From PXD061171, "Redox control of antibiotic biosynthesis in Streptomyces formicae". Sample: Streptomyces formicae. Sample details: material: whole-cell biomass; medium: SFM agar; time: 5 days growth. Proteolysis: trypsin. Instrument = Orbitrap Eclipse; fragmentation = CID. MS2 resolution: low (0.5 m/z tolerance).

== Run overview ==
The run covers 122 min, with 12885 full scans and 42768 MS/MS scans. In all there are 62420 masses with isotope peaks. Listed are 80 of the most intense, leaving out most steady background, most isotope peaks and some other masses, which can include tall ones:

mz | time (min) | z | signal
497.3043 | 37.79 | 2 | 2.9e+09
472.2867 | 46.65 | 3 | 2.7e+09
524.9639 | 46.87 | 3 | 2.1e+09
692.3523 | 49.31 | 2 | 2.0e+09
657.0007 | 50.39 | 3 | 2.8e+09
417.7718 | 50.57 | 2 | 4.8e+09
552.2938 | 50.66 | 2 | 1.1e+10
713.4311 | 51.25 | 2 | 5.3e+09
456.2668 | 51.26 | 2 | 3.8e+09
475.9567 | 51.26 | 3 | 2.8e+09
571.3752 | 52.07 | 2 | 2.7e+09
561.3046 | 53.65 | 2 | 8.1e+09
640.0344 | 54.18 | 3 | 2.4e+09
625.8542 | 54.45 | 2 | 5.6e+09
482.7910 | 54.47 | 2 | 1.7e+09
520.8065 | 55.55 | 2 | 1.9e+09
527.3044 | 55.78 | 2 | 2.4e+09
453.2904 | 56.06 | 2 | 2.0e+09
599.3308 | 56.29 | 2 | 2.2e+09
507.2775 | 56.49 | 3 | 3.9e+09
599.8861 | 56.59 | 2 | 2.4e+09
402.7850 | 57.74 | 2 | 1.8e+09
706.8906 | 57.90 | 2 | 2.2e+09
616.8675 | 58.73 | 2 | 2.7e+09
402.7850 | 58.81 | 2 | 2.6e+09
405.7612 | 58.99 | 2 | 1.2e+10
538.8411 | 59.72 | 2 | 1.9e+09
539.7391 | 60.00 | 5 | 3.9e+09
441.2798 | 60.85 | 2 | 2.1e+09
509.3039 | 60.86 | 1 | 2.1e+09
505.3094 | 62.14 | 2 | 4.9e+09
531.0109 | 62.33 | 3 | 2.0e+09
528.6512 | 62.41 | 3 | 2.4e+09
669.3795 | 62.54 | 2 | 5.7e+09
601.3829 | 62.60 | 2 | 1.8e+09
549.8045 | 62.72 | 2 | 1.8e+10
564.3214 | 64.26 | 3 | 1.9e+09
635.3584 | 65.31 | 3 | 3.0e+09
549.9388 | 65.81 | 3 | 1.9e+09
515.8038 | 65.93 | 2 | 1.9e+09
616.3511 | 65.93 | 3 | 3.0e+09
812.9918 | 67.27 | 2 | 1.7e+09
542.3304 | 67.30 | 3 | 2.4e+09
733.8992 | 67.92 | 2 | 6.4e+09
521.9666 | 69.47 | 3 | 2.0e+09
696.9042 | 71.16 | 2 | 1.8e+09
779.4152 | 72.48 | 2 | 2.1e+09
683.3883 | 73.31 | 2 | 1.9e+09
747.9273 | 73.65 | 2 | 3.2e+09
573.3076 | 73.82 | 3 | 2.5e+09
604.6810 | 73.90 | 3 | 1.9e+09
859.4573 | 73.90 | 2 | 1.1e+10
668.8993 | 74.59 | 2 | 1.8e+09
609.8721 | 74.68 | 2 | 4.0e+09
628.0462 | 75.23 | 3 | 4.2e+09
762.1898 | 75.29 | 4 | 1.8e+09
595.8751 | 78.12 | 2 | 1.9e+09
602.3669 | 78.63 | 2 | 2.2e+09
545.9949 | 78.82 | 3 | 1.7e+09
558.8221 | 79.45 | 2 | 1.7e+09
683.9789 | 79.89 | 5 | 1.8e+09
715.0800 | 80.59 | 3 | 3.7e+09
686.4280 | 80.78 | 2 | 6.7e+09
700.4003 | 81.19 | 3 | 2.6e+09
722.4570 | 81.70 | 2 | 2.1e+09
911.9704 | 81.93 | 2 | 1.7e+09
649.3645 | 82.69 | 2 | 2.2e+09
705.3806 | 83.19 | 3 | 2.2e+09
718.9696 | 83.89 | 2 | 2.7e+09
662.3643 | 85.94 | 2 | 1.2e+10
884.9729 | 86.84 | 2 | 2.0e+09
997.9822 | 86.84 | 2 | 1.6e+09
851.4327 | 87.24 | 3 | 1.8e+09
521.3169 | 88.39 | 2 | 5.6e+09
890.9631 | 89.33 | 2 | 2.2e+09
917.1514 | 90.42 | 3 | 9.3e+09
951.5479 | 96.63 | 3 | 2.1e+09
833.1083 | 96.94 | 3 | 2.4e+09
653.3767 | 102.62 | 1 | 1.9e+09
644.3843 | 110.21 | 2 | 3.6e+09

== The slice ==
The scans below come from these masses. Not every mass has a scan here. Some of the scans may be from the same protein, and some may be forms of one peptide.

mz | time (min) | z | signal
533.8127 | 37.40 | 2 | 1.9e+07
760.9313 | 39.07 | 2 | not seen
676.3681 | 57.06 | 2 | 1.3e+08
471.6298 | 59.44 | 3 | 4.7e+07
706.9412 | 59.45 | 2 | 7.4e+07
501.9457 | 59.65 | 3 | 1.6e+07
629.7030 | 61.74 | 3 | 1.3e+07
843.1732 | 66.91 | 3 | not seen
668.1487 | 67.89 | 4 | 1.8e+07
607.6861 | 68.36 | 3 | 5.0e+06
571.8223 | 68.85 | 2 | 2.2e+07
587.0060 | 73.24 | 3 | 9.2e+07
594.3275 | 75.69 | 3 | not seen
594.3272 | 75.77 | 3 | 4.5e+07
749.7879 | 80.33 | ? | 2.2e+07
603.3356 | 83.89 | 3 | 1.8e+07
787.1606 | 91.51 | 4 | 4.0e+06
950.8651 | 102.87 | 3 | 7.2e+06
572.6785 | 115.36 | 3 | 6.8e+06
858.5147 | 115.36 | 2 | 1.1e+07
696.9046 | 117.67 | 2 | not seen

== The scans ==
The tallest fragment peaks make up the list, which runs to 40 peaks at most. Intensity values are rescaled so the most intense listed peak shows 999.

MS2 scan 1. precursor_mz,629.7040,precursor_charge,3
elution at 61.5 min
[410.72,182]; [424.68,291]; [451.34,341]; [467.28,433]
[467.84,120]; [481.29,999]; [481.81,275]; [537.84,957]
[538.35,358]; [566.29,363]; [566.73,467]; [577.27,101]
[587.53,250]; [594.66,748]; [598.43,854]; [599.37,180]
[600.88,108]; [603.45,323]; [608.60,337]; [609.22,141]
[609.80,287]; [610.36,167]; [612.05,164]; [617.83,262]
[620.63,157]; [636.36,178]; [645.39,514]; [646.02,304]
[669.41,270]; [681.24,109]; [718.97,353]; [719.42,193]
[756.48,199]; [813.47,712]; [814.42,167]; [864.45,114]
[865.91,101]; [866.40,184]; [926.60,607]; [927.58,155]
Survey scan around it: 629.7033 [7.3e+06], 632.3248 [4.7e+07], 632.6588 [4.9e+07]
Ranking:
1. YK[TMTpro]DHILGSAFK[TMTpro] | 98%
Source protein: Nucleoside ABC transporter, periplasmic nucleoside-binding protein (KY5_5017, A0A291QF21)
Interpreted peaks: 451.34 y1 | 598.43 y2 | 669.41 y3 | 756.48 y4 | 813.47 y5 | 926.60 y6 | 481.29 b5++ | 537.84 b6++ | 566.73 b7++ | 645.39 b9++ | 718.97 b10++ | 600.88 b8-H2O++ | 636.36 b9-H2O++ | 599.37 y2 iso1 | 814.42 y5 iso1 | 927.58 y6 iso1

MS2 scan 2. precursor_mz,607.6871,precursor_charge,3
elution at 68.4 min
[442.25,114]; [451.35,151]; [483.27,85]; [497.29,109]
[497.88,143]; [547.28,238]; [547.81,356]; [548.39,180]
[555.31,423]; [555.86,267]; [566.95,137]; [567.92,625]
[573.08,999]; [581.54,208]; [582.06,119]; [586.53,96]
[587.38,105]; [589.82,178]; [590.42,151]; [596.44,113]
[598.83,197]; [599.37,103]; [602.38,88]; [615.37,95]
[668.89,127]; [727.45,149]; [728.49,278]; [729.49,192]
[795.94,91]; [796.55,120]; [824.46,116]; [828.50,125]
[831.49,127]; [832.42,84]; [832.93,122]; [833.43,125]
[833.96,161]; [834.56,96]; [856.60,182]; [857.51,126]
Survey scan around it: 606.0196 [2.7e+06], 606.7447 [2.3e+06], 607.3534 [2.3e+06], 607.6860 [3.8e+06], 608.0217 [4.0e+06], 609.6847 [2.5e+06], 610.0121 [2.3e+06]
Ranking:
1. [TMTpro]-HWVTHQIEVIVR | 99%
Source protein: DNA gyrase subunit A (gyrA, A0ABY3WC00)
Interpreted peaks: 615.37 y5 | 728.49 y6 | 856.60 y7 | 497.29 y8++ | 442.25 b1 | 727.45 b3 | 828.50 b4 | 547.28 b6++ | 857.51 y7 iso1

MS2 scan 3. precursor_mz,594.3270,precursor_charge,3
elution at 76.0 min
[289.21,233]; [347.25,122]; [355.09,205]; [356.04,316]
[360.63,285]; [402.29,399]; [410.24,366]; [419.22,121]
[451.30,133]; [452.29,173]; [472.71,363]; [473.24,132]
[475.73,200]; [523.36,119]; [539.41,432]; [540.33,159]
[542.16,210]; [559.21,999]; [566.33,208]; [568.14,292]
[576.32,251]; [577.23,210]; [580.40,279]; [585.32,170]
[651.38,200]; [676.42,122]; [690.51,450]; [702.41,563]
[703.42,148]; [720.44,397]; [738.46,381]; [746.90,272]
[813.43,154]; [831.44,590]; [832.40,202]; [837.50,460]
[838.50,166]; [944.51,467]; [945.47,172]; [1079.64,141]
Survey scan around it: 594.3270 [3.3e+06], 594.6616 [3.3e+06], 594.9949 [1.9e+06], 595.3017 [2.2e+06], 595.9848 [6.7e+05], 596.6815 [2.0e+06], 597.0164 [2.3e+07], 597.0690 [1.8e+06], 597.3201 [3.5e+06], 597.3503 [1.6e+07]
Ranking:
1. [TMTpro]-FQASVLEYHLGGR | 99%
Source protein: UvrABC system protein A (KY5_0719c, A0A291Q2M3)
Interpreted peaks: 289.21 y3 | 402.29 y4 | 539.41 y5 | 702.41 y6 | 831.44 y7 | 944.51 y8 | 472.71 y8++ | 452.29 b1 | 580.40 b2 | 651.38 b3 | 738.46 b4 | 837.50 b5 | 475.73 b6++ | 1079.64 b7 | 690.51 b9++ | 746.90 b10++ | 813.43 y7-H2O | 720.44 b4-H2O | 703.42 y6 iso1 | 832.40 y7 iso1 | 838.50 b5 iso1 | 945.47 y8 iso1

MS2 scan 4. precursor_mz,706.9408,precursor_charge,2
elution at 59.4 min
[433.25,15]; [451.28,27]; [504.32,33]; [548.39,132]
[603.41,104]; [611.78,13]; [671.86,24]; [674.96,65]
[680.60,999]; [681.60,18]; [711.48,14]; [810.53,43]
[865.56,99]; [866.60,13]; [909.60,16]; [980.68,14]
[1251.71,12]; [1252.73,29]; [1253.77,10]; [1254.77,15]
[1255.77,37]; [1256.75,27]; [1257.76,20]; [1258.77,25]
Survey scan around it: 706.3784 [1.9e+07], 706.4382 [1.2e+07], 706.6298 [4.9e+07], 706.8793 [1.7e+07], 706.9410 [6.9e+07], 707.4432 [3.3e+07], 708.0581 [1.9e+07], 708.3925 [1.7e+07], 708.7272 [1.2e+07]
Ranking:
1. [TMTpro]-GAAVVYPK[TMTpro] | 99%
Source protein: tRNA (adenine(58)-N(1))-methyltransferase TrmI (KY5_1453c, A0A291Q421)
Interpreted peaks: 451.28 y1 | 548.39 y2 | 711.48 y3 | 810.53 y4 | 504.32 b3 | 603.41 b4 | 865.56 b6 | 866.60 b6 iso1

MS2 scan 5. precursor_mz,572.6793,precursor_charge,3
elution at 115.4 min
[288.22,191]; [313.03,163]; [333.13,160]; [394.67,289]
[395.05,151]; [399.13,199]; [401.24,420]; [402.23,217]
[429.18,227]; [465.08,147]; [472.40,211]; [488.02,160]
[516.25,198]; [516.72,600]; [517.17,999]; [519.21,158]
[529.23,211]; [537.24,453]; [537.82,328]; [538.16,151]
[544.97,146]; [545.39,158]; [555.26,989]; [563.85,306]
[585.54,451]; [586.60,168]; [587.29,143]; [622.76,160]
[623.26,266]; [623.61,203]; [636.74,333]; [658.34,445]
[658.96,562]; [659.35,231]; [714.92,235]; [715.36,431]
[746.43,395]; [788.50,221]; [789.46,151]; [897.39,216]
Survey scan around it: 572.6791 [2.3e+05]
Ranking:
1. [TMTpro]-ALDAIDEVIALIR | 90%
Source protein: DNA gyrase subunit A (gyrA, A0ABY3WC00)
Interpreted peaks: 288.22 y2 | 401.24 y3 | 472.40 y4 | 585.54 y5 | 465.08 y8++ | 788.50 b5 | 517.17 b7++ | 623.26 b9++ | 658.34 b10++ | 715.36 b11++ | 586.60 y5 iso1

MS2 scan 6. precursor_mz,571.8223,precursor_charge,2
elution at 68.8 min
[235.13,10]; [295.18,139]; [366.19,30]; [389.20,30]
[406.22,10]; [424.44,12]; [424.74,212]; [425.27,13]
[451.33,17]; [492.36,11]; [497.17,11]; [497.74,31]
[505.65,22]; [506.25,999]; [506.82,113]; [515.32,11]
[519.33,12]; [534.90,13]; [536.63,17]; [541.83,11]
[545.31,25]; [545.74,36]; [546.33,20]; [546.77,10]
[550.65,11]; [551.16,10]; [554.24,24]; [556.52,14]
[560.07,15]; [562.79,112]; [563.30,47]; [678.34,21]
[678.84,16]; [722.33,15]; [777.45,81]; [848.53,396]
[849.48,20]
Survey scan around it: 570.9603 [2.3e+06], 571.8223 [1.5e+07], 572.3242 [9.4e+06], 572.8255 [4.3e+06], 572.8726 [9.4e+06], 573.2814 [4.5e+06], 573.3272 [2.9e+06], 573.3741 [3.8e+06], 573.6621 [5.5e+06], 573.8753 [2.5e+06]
Ranking:
1. [TMTpro]-TTGNVAYL | 99%
Source protein: tRNA (adenine(58)-N(1))-methyltransferase TrmI (KY5_1453c, A0A291Q421)
Interpreted peaks: 295.18 y2 | 366.19 y3 | 678.34 b4 | 777.45 b5 | 848.53 b6 | 562.79 precursor-H2O++ | 849.48 b6 iso1

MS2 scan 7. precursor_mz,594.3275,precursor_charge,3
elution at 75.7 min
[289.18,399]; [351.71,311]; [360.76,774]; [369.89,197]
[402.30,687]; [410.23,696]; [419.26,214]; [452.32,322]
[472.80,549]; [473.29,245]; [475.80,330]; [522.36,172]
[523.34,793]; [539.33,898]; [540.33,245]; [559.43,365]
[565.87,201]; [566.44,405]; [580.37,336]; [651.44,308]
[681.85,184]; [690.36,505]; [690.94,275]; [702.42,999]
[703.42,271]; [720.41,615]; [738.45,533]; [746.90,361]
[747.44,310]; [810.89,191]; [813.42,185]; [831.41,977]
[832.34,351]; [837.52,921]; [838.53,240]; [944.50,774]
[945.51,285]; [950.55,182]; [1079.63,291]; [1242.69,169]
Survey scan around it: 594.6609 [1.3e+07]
Same precursor as scan 3 and at about the same time. Shared peaks include that scan's b10++, y3, y4, y5, y6, y7, y8 and y8++.
Ranking:
1. [TMTpro]-FQASVLEYHLGGR | 99%
Source protein: UvrABC system protein A (KY5_0719c, A0A291Q2M3)
Interpreted peaks: 289.18 y3 | 402.30 y4 | 539.33 y5 | 702.42 y6 | 351.71 y6++ | 831.41 y7 | 944.50 y8 | 472.80 y8++ | 522.36 y9++ | 565.87 y10++ | 452.32 b1 | 580.37 b2 | 651.44 b3 | 738.45 b4 | 369.89 b4++ | 837.52 b5 | 419.26 b5++ | 950.55 b6 | 475.80 b6++ | 1079.63 b7 | 1242.69 b8 | 690.36 b9++ | 746.90 b10++ | 813.42 y7-H2O | 720.41 b4-H2O | 681.85 b9-NH3++ or b9-H2O++ | 703.42 y6 iso1 | 832.34 y7 iso1 | 838.53 b5 iso1 | 945.51 y8 iso1

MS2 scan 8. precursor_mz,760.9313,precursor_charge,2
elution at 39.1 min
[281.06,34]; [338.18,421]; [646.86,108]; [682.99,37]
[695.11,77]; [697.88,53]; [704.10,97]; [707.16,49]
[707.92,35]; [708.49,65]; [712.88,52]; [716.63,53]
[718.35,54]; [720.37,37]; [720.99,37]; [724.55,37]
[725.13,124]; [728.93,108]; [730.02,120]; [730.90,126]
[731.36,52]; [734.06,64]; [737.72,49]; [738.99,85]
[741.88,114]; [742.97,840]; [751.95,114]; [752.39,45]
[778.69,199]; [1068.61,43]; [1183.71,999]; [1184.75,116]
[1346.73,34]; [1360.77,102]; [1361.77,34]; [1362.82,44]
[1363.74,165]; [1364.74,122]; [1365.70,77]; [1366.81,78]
Ranking:
1. [TMTpro]-TK[TMTpro]TEDYR | 90%
Source protein: DNA gyrase subunit A (gyrA, A0ABY3WC00)
Interpreted peaks: 338.18 y2 | 1068.61 b4 | 1183.71 b5 | 1346.73 b6 | 751.95 precursor-H2O++ | 1184.75 b5 iso1

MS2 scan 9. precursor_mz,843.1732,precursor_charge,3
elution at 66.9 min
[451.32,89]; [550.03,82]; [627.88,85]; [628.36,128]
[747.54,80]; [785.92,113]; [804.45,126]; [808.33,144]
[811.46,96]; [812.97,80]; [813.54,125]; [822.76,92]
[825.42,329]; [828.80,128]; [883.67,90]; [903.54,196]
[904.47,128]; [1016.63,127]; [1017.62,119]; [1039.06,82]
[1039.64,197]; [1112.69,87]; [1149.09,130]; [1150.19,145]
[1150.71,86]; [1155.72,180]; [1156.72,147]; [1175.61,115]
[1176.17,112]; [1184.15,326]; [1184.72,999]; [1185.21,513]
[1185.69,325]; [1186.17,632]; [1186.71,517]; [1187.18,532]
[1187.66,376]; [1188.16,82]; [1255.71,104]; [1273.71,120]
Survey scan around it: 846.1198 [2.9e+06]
Ranking:
1. [TMTpro]-GLSGQGVIQEVGSQK[TMTpro]K[TMTpro] | 90%
Source protein: Nucleoside ABC transporter, periplasmic nucleoside-binding protein (KY5_5017, A0A291QF21)
Interpreted peaks: 451.32 y1 | 883.67 y2 | 550.03 y4++ | 1155.72 y5 | 627.88 y6++ | 812.97 y9++ | 804.45 b6 | 903.54 b7 | 1016.63 b8 | 1273.71 b10 | 1039.06 b15++ | 1255.71 b10-H2O | 747.54 b5 or y8-H2O++ | 904.47 b7 iso1 | 1156.72 y5 iso1

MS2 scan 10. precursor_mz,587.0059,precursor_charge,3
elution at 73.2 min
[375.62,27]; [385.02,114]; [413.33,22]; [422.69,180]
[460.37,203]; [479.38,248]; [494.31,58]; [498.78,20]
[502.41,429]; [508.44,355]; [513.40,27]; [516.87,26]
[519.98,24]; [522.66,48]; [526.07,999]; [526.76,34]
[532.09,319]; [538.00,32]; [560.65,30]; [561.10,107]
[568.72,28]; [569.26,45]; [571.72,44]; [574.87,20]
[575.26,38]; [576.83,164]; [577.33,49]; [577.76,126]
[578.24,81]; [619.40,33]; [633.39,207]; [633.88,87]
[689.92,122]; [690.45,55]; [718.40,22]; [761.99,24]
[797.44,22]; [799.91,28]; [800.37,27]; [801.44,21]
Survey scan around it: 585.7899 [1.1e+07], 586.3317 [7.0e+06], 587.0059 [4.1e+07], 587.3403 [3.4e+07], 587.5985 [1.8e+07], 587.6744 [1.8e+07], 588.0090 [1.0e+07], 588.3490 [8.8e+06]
Ranking:
1. [TMTpro]-YK[TMTpro]DHILGSAF | 99%
Source protein: Nucleoside ABC transporter, periplasmic nucleoside-binding protein (KY5_5017, A0A291QF21)
Interpreted peaks: 494.31 y5 | 576.83 b4++ | 633.39 b5++ | 422.69 b5+++ | 689.92 b6++ | 460.37 b6+++ | 718.40 b7++ | 479.38 b7+++ | 761.99 b8++ | 797.44 b9++ | 532.09 b9+++ | 508.44 b3++ or b8+++

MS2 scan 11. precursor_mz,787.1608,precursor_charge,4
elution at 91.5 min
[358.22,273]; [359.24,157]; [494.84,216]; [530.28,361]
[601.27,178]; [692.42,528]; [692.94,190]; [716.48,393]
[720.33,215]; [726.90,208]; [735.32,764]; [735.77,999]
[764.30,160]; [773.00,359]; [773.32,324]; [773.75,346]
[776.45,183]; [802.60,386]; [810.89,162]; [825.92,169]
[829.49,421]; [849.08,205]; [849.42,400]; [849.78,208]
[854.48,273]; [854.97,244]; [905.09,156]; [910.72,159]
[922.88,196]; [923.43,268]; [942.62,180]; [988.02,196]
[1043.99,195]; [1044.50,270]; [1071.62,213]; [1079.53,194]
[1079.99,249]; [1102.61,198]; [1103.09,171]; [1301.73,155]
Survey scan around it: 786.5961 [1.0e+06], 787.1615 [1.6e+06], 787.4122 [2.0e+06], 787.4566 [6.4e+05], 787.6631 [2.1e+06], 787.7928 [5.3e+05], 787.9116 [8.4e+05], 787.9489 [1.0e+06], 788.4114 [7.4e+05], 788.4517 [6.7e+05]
Ranking:
1. [TMTpro]-VAAGAQWALEHPDASHEELLDALIER | 99%
Source protein: DNA gyrase subunit A (gyrA, A0ABY3WC00)
Interpreted peaks: 530.28 y4 | 601.27 y5 | 716.48 y6 | 829.49 y7 | 942.62 y8 | 1071.62 y9 | 854.48 y15++ | 923.43 y16++ | 1044.50 y18++ | 1079.99 y19++ | 802.60 b6 | 494.84 b7++ | 1301.73 b10 | 825.92 b13++ | 905.09 b15++ | 692.42 b17+++ | 1102.61 b18++ | 735.77 b18+++ | 773.32 b19+++ | 810.89 b20+++ | 849.42 b21+++ | 910.72 b23+++ | 720.33 y19+++ or b11++

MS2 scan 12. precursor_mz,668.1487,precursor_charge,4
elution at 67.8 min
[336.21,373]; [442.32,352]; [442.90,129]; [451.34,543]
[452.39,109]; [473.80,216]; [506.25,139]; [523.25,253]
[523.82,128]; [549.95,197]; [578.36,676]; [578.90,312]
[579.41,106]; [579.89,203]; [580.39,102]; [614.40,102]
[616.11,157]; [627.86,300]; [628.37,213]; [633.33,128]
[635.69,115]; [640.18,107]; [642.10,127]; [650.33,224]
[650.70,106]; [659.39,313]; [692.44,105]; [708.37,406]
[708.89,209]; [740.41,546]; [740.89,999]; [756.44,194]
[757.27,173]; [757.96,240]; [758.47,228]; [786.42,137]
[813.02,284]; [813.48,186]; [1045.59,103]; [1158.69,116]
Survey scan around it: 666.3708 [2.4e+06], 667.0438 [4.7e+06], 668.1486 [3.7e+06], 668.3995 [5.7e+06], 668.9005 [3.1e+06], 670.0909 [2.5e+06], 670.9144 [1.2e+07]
Compared with scan 9, this peptide measures about 142.07 Da heavier. Recurring here: scan 9's y1, y4++, y6++ and y9++. Shifted by that mass: that scan's b7 to 1045.59 (b9 here), b8 to 1158.69 (b10 here).
Ranking:
1. [TMTpro]-AAGLSGQGVIQEVGSQK[TMTpro]K[TMTpro] | 99%
Source protein: Nucleoside ABC transporter, periplasmic nucleoside-binding protein (KY5_5017, A0A291QF21)
Interpreted peaks: 451.34 y1 | 442.32 y2++ | 549.95 y4++ | 578.36 y5++ | 627.86 y6++ | 692.44 y7++ | 756.44 y8++ | 813.02 y9++ | 1045.59 b9 | 523.25 b9++ | 1158.69 b10 | 708.37 b12++ | 757.96 b13++ | 786.42 b14++ | 452.39 y1 iso1

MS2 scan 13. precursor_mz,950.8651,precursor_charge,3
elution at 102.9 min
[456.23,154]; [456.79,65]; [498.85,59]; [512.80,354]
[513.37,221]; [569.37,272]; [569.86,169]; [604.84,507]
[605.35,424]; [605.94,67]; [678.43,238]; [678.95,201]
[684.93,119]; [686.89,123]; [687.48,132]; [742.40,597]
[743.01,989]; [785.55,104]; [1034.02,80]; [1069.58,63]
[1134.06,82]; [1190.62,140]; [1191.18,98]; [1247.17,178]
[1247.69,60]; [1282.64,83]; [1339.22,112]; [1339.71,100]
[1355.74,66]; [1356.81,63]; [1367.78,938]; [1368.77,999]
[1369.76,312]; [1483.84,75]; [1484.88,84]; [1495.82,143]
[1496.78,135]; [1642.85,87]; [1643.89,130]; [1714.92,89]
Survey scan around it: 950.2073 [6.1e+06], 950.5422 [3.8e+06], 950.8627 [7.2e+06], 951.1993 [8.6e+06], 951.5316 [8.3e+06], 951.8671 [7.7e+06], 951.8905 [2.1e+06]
Ranking:
1. [TMTpro]-GQHVANLLAFQPDEQIAEILAIR | 99%
Source protein: DNA gyrase subunit A (gyrA, A0ABY3WC00)
Interpreted peaks: 785.55 y7 | 1367.78 y12 | 1495.82 y13 | 1642.85 y14 | 456.23 b6++ | 512.80 b7++ | 569.37 b8++ | 604.84 b9++ | 1355.74 b10 | 678.43 b10++ | 1483.84 b11 | 742.40 b11++ | 1034.02 b16++ | 1134.06 b18++ | 1247.17 b20++ | 1282.64 b21++ | 1339.22 b22++ | 1190.62 b19++ or b9-H2O | 1356.81 b10 iso1 | 1368.77 y12 iso1 | 1484.88 b11 iso1 | 1496.78 y13 iso1

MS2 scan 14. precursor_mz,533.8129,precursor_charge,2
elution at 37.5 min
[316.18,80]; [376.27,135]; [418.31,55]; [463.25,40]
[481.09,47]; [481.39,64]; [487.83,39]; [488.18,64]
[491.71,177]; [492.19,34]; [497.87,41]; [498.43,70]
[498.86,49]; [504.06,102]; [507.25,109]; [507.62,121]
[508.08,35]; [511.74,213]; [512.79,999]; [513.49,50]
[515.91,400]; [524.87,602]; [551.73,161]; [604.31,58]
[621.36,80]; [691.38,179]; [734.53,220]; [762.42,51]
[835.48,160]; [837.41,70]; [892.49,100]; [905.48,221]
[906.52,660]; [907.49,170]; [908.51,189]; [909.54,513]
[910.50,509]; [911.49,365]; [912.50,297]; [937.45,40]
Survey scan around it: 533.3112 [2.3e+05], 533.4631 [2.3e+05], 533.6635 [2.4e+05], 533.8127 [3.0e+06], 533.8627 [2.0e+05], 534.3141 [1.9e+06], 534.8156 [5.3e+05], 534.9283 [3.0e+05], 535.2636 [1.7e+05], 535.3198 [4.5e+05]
Ranking:
1. [TMTpro]-ASGTITGR | 99%
Source protein: UvrABC system protein A (KY5_0719c, A0A291Q2M3)
Interpreted peaks: 604.31 y6 | 691.38 y7 | 376.27 b1 | 463.25 b2 | 621.36 b4 | 734.53 b5 | 835.48 b6 | 892.49 b7 | 316.18 y3-NH3 | 492.19 a3 | 524.87 precursor-H2O++

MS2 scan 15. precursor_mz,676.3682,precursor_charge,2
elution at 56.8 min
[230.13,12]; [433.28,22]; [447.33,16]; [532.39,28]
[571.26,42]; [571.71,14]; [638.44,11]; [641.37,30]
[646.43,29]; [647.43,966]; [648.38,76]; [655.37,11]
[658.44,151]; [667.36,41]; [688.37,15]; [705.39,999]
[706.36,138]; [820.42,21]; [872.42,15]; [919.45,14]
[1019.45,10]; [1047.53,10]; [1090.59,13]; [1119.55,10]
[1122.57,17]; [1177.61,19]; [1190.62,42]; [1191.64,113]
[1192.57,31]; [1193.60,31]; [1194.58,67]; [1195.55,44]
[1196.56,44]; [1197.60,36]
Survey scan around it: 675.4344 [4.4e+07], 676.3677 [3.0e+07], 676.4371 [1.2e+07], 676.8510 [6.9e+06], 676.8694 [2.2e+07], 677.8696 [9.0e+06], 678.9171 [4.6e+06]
Ranking:
1. [TMTpro]-GAVDPAGFASR | 99%
Source protein: Dihydroorotase (pyrC, A0A291Q459)
Interpreted peaks: 705.39 y7 | 820.42 y8 | 433.28 b2 | 532.39 b3 | 647.43 b4 | 1090.59 b9 | 1177.61 b10 | 667.36 precursor-H2O++ | 648.38 b4 iso1 | 706.36 y7 iso1

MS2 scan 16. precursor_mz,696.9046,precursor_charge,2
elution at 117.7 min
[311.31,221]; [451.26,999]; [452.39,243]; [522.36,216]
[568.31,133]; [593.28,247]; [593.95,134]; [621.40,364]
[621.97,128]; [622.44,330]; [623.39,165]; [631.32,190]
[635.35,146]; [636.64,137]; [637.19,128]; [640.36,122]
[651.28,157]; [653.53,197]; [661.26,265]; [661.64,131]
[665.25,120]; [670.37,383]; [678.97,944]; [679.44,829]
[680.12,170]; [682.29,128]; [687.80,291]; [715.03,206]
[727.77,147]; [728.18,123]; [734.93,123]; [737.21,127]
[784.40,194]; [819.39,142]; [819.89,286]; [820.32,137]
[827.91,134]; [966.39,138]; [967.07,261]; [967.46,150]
Ranking: unknown

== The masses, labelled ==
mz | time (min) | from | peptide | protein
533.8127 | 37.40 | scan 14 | [TMTpro]-ASGTITGR | UvrABC system protein A (A0A291Q2M3)
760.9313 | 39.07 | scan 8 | [TMTpro]-TK[TMTpro]TEDYR | gyrA
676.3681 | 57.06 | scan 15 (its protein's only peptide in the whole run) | [TMTpro]-GAVDPAGFASR | pyrC (rests on one peptide)
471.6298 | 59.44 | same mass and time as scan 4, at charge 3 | [TMTpro]-GAAVVYPK[TMTpro] | tRNA (adenine(58)-N(1))-methyltransferase TrmI (A0A291Q421)
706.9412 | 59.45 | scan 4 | [TMTpro]-GAAVVYPK[TMTpro] | tRNA (adenine(58)-N(1))-methyltransferase TrmI (A0A291Q421)
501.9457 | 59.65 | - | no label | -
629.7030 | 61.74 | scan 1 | YK[TMTpro]DHILGSAFK[TMTpro] | Nucleoside ABC transporter, periplasmic nucleoside-binding protein (A0A291QF21)
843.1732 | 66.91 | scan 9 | [TMTpro]-GLSGQGVIQEVGSQK[TMTpro]K[TMTpro] | Nucleoside ABC transporter, periplasmic nucleoside-binding protein (A0A291QF21)
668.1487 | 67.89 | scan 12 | [TMTpro]-AAGLSGQGVIQEVGSQK[TMTpro]K[TMTpro] | Nucleoside ABC transporter, periplasmic nucleoside-binding protein (A0A291QF21)
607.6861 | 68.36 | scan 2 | [TMTpro]-HWVTHQIEVIVR | gyrA
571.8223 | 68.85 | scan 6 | [TMTpro]-TTGNVAYL | tRNA (adenine(58)-N(1))-methyltransferase TrmI (A0A291Q421)
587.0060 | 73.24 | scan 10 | [TMTpro]-YK[TMTpro]DHILGSAF | Nucleoside ABC transporter, periplasmic nucleoside-binding protein (A0A291QF21)
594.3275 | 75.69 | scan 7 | [TMTpro]-FQASVLEYHLGGR | UvrABC system protein A (A0A291Q2M3)
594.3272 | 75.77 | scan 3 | [TMTpro]-FQASVLEYHLGGR | UvrABC system protein A (A0A291Q2M3)
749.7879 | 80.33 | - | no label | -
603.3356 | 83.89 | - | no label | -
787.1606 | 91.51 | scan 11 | [TMTpro]-VAAGAQWALEHPDASHEELLDALIER | gyrA
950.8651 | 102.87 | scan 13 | [TMTpro]-GQHVANLLAFQPDEQIAEILAIR | gyrA
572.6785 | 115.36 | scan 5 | [TMTpro]-ALDAIDEVIALIR | gyrA
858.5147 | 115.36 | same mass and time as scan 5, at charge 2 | [TMTpro]-ALDAIDEVIALIR | gyrA
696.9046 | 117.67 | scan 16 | no label | -

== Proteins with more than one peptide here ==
- Scans 1, 9, 10 and 12: 4 peptides of Nucleoside ABC transporter, periplasmic nucleoside-binding protein (KY5_5017, A0A291QF21). These scans cover residues 246-263 and 281-291 of its 360 residues.
- Scans 2, 5, 8, 11 and 13: 5 peptides of DNA gyrase subunit A (gyrA, A0ABY3WC00). These scans cover residues 203-228, 369-380, 402-414, 534-540 and 598-620 of its 874 residues.
- Scans 3, 7 and 14: 2 peptides of UvrABC system protein A (KY5_0719c, A0A291Q2M3). These scans cover residues 470-477 and 623-635 of its 795 residues.
- Scans 4 and 6: 2 peptides of tRNA (adenine(58)-N(1))-methyltransferase TrmI (KY5_1453c, A0A291Q421). These scans cover residues 63-70 and 86-93 of its 300 residues.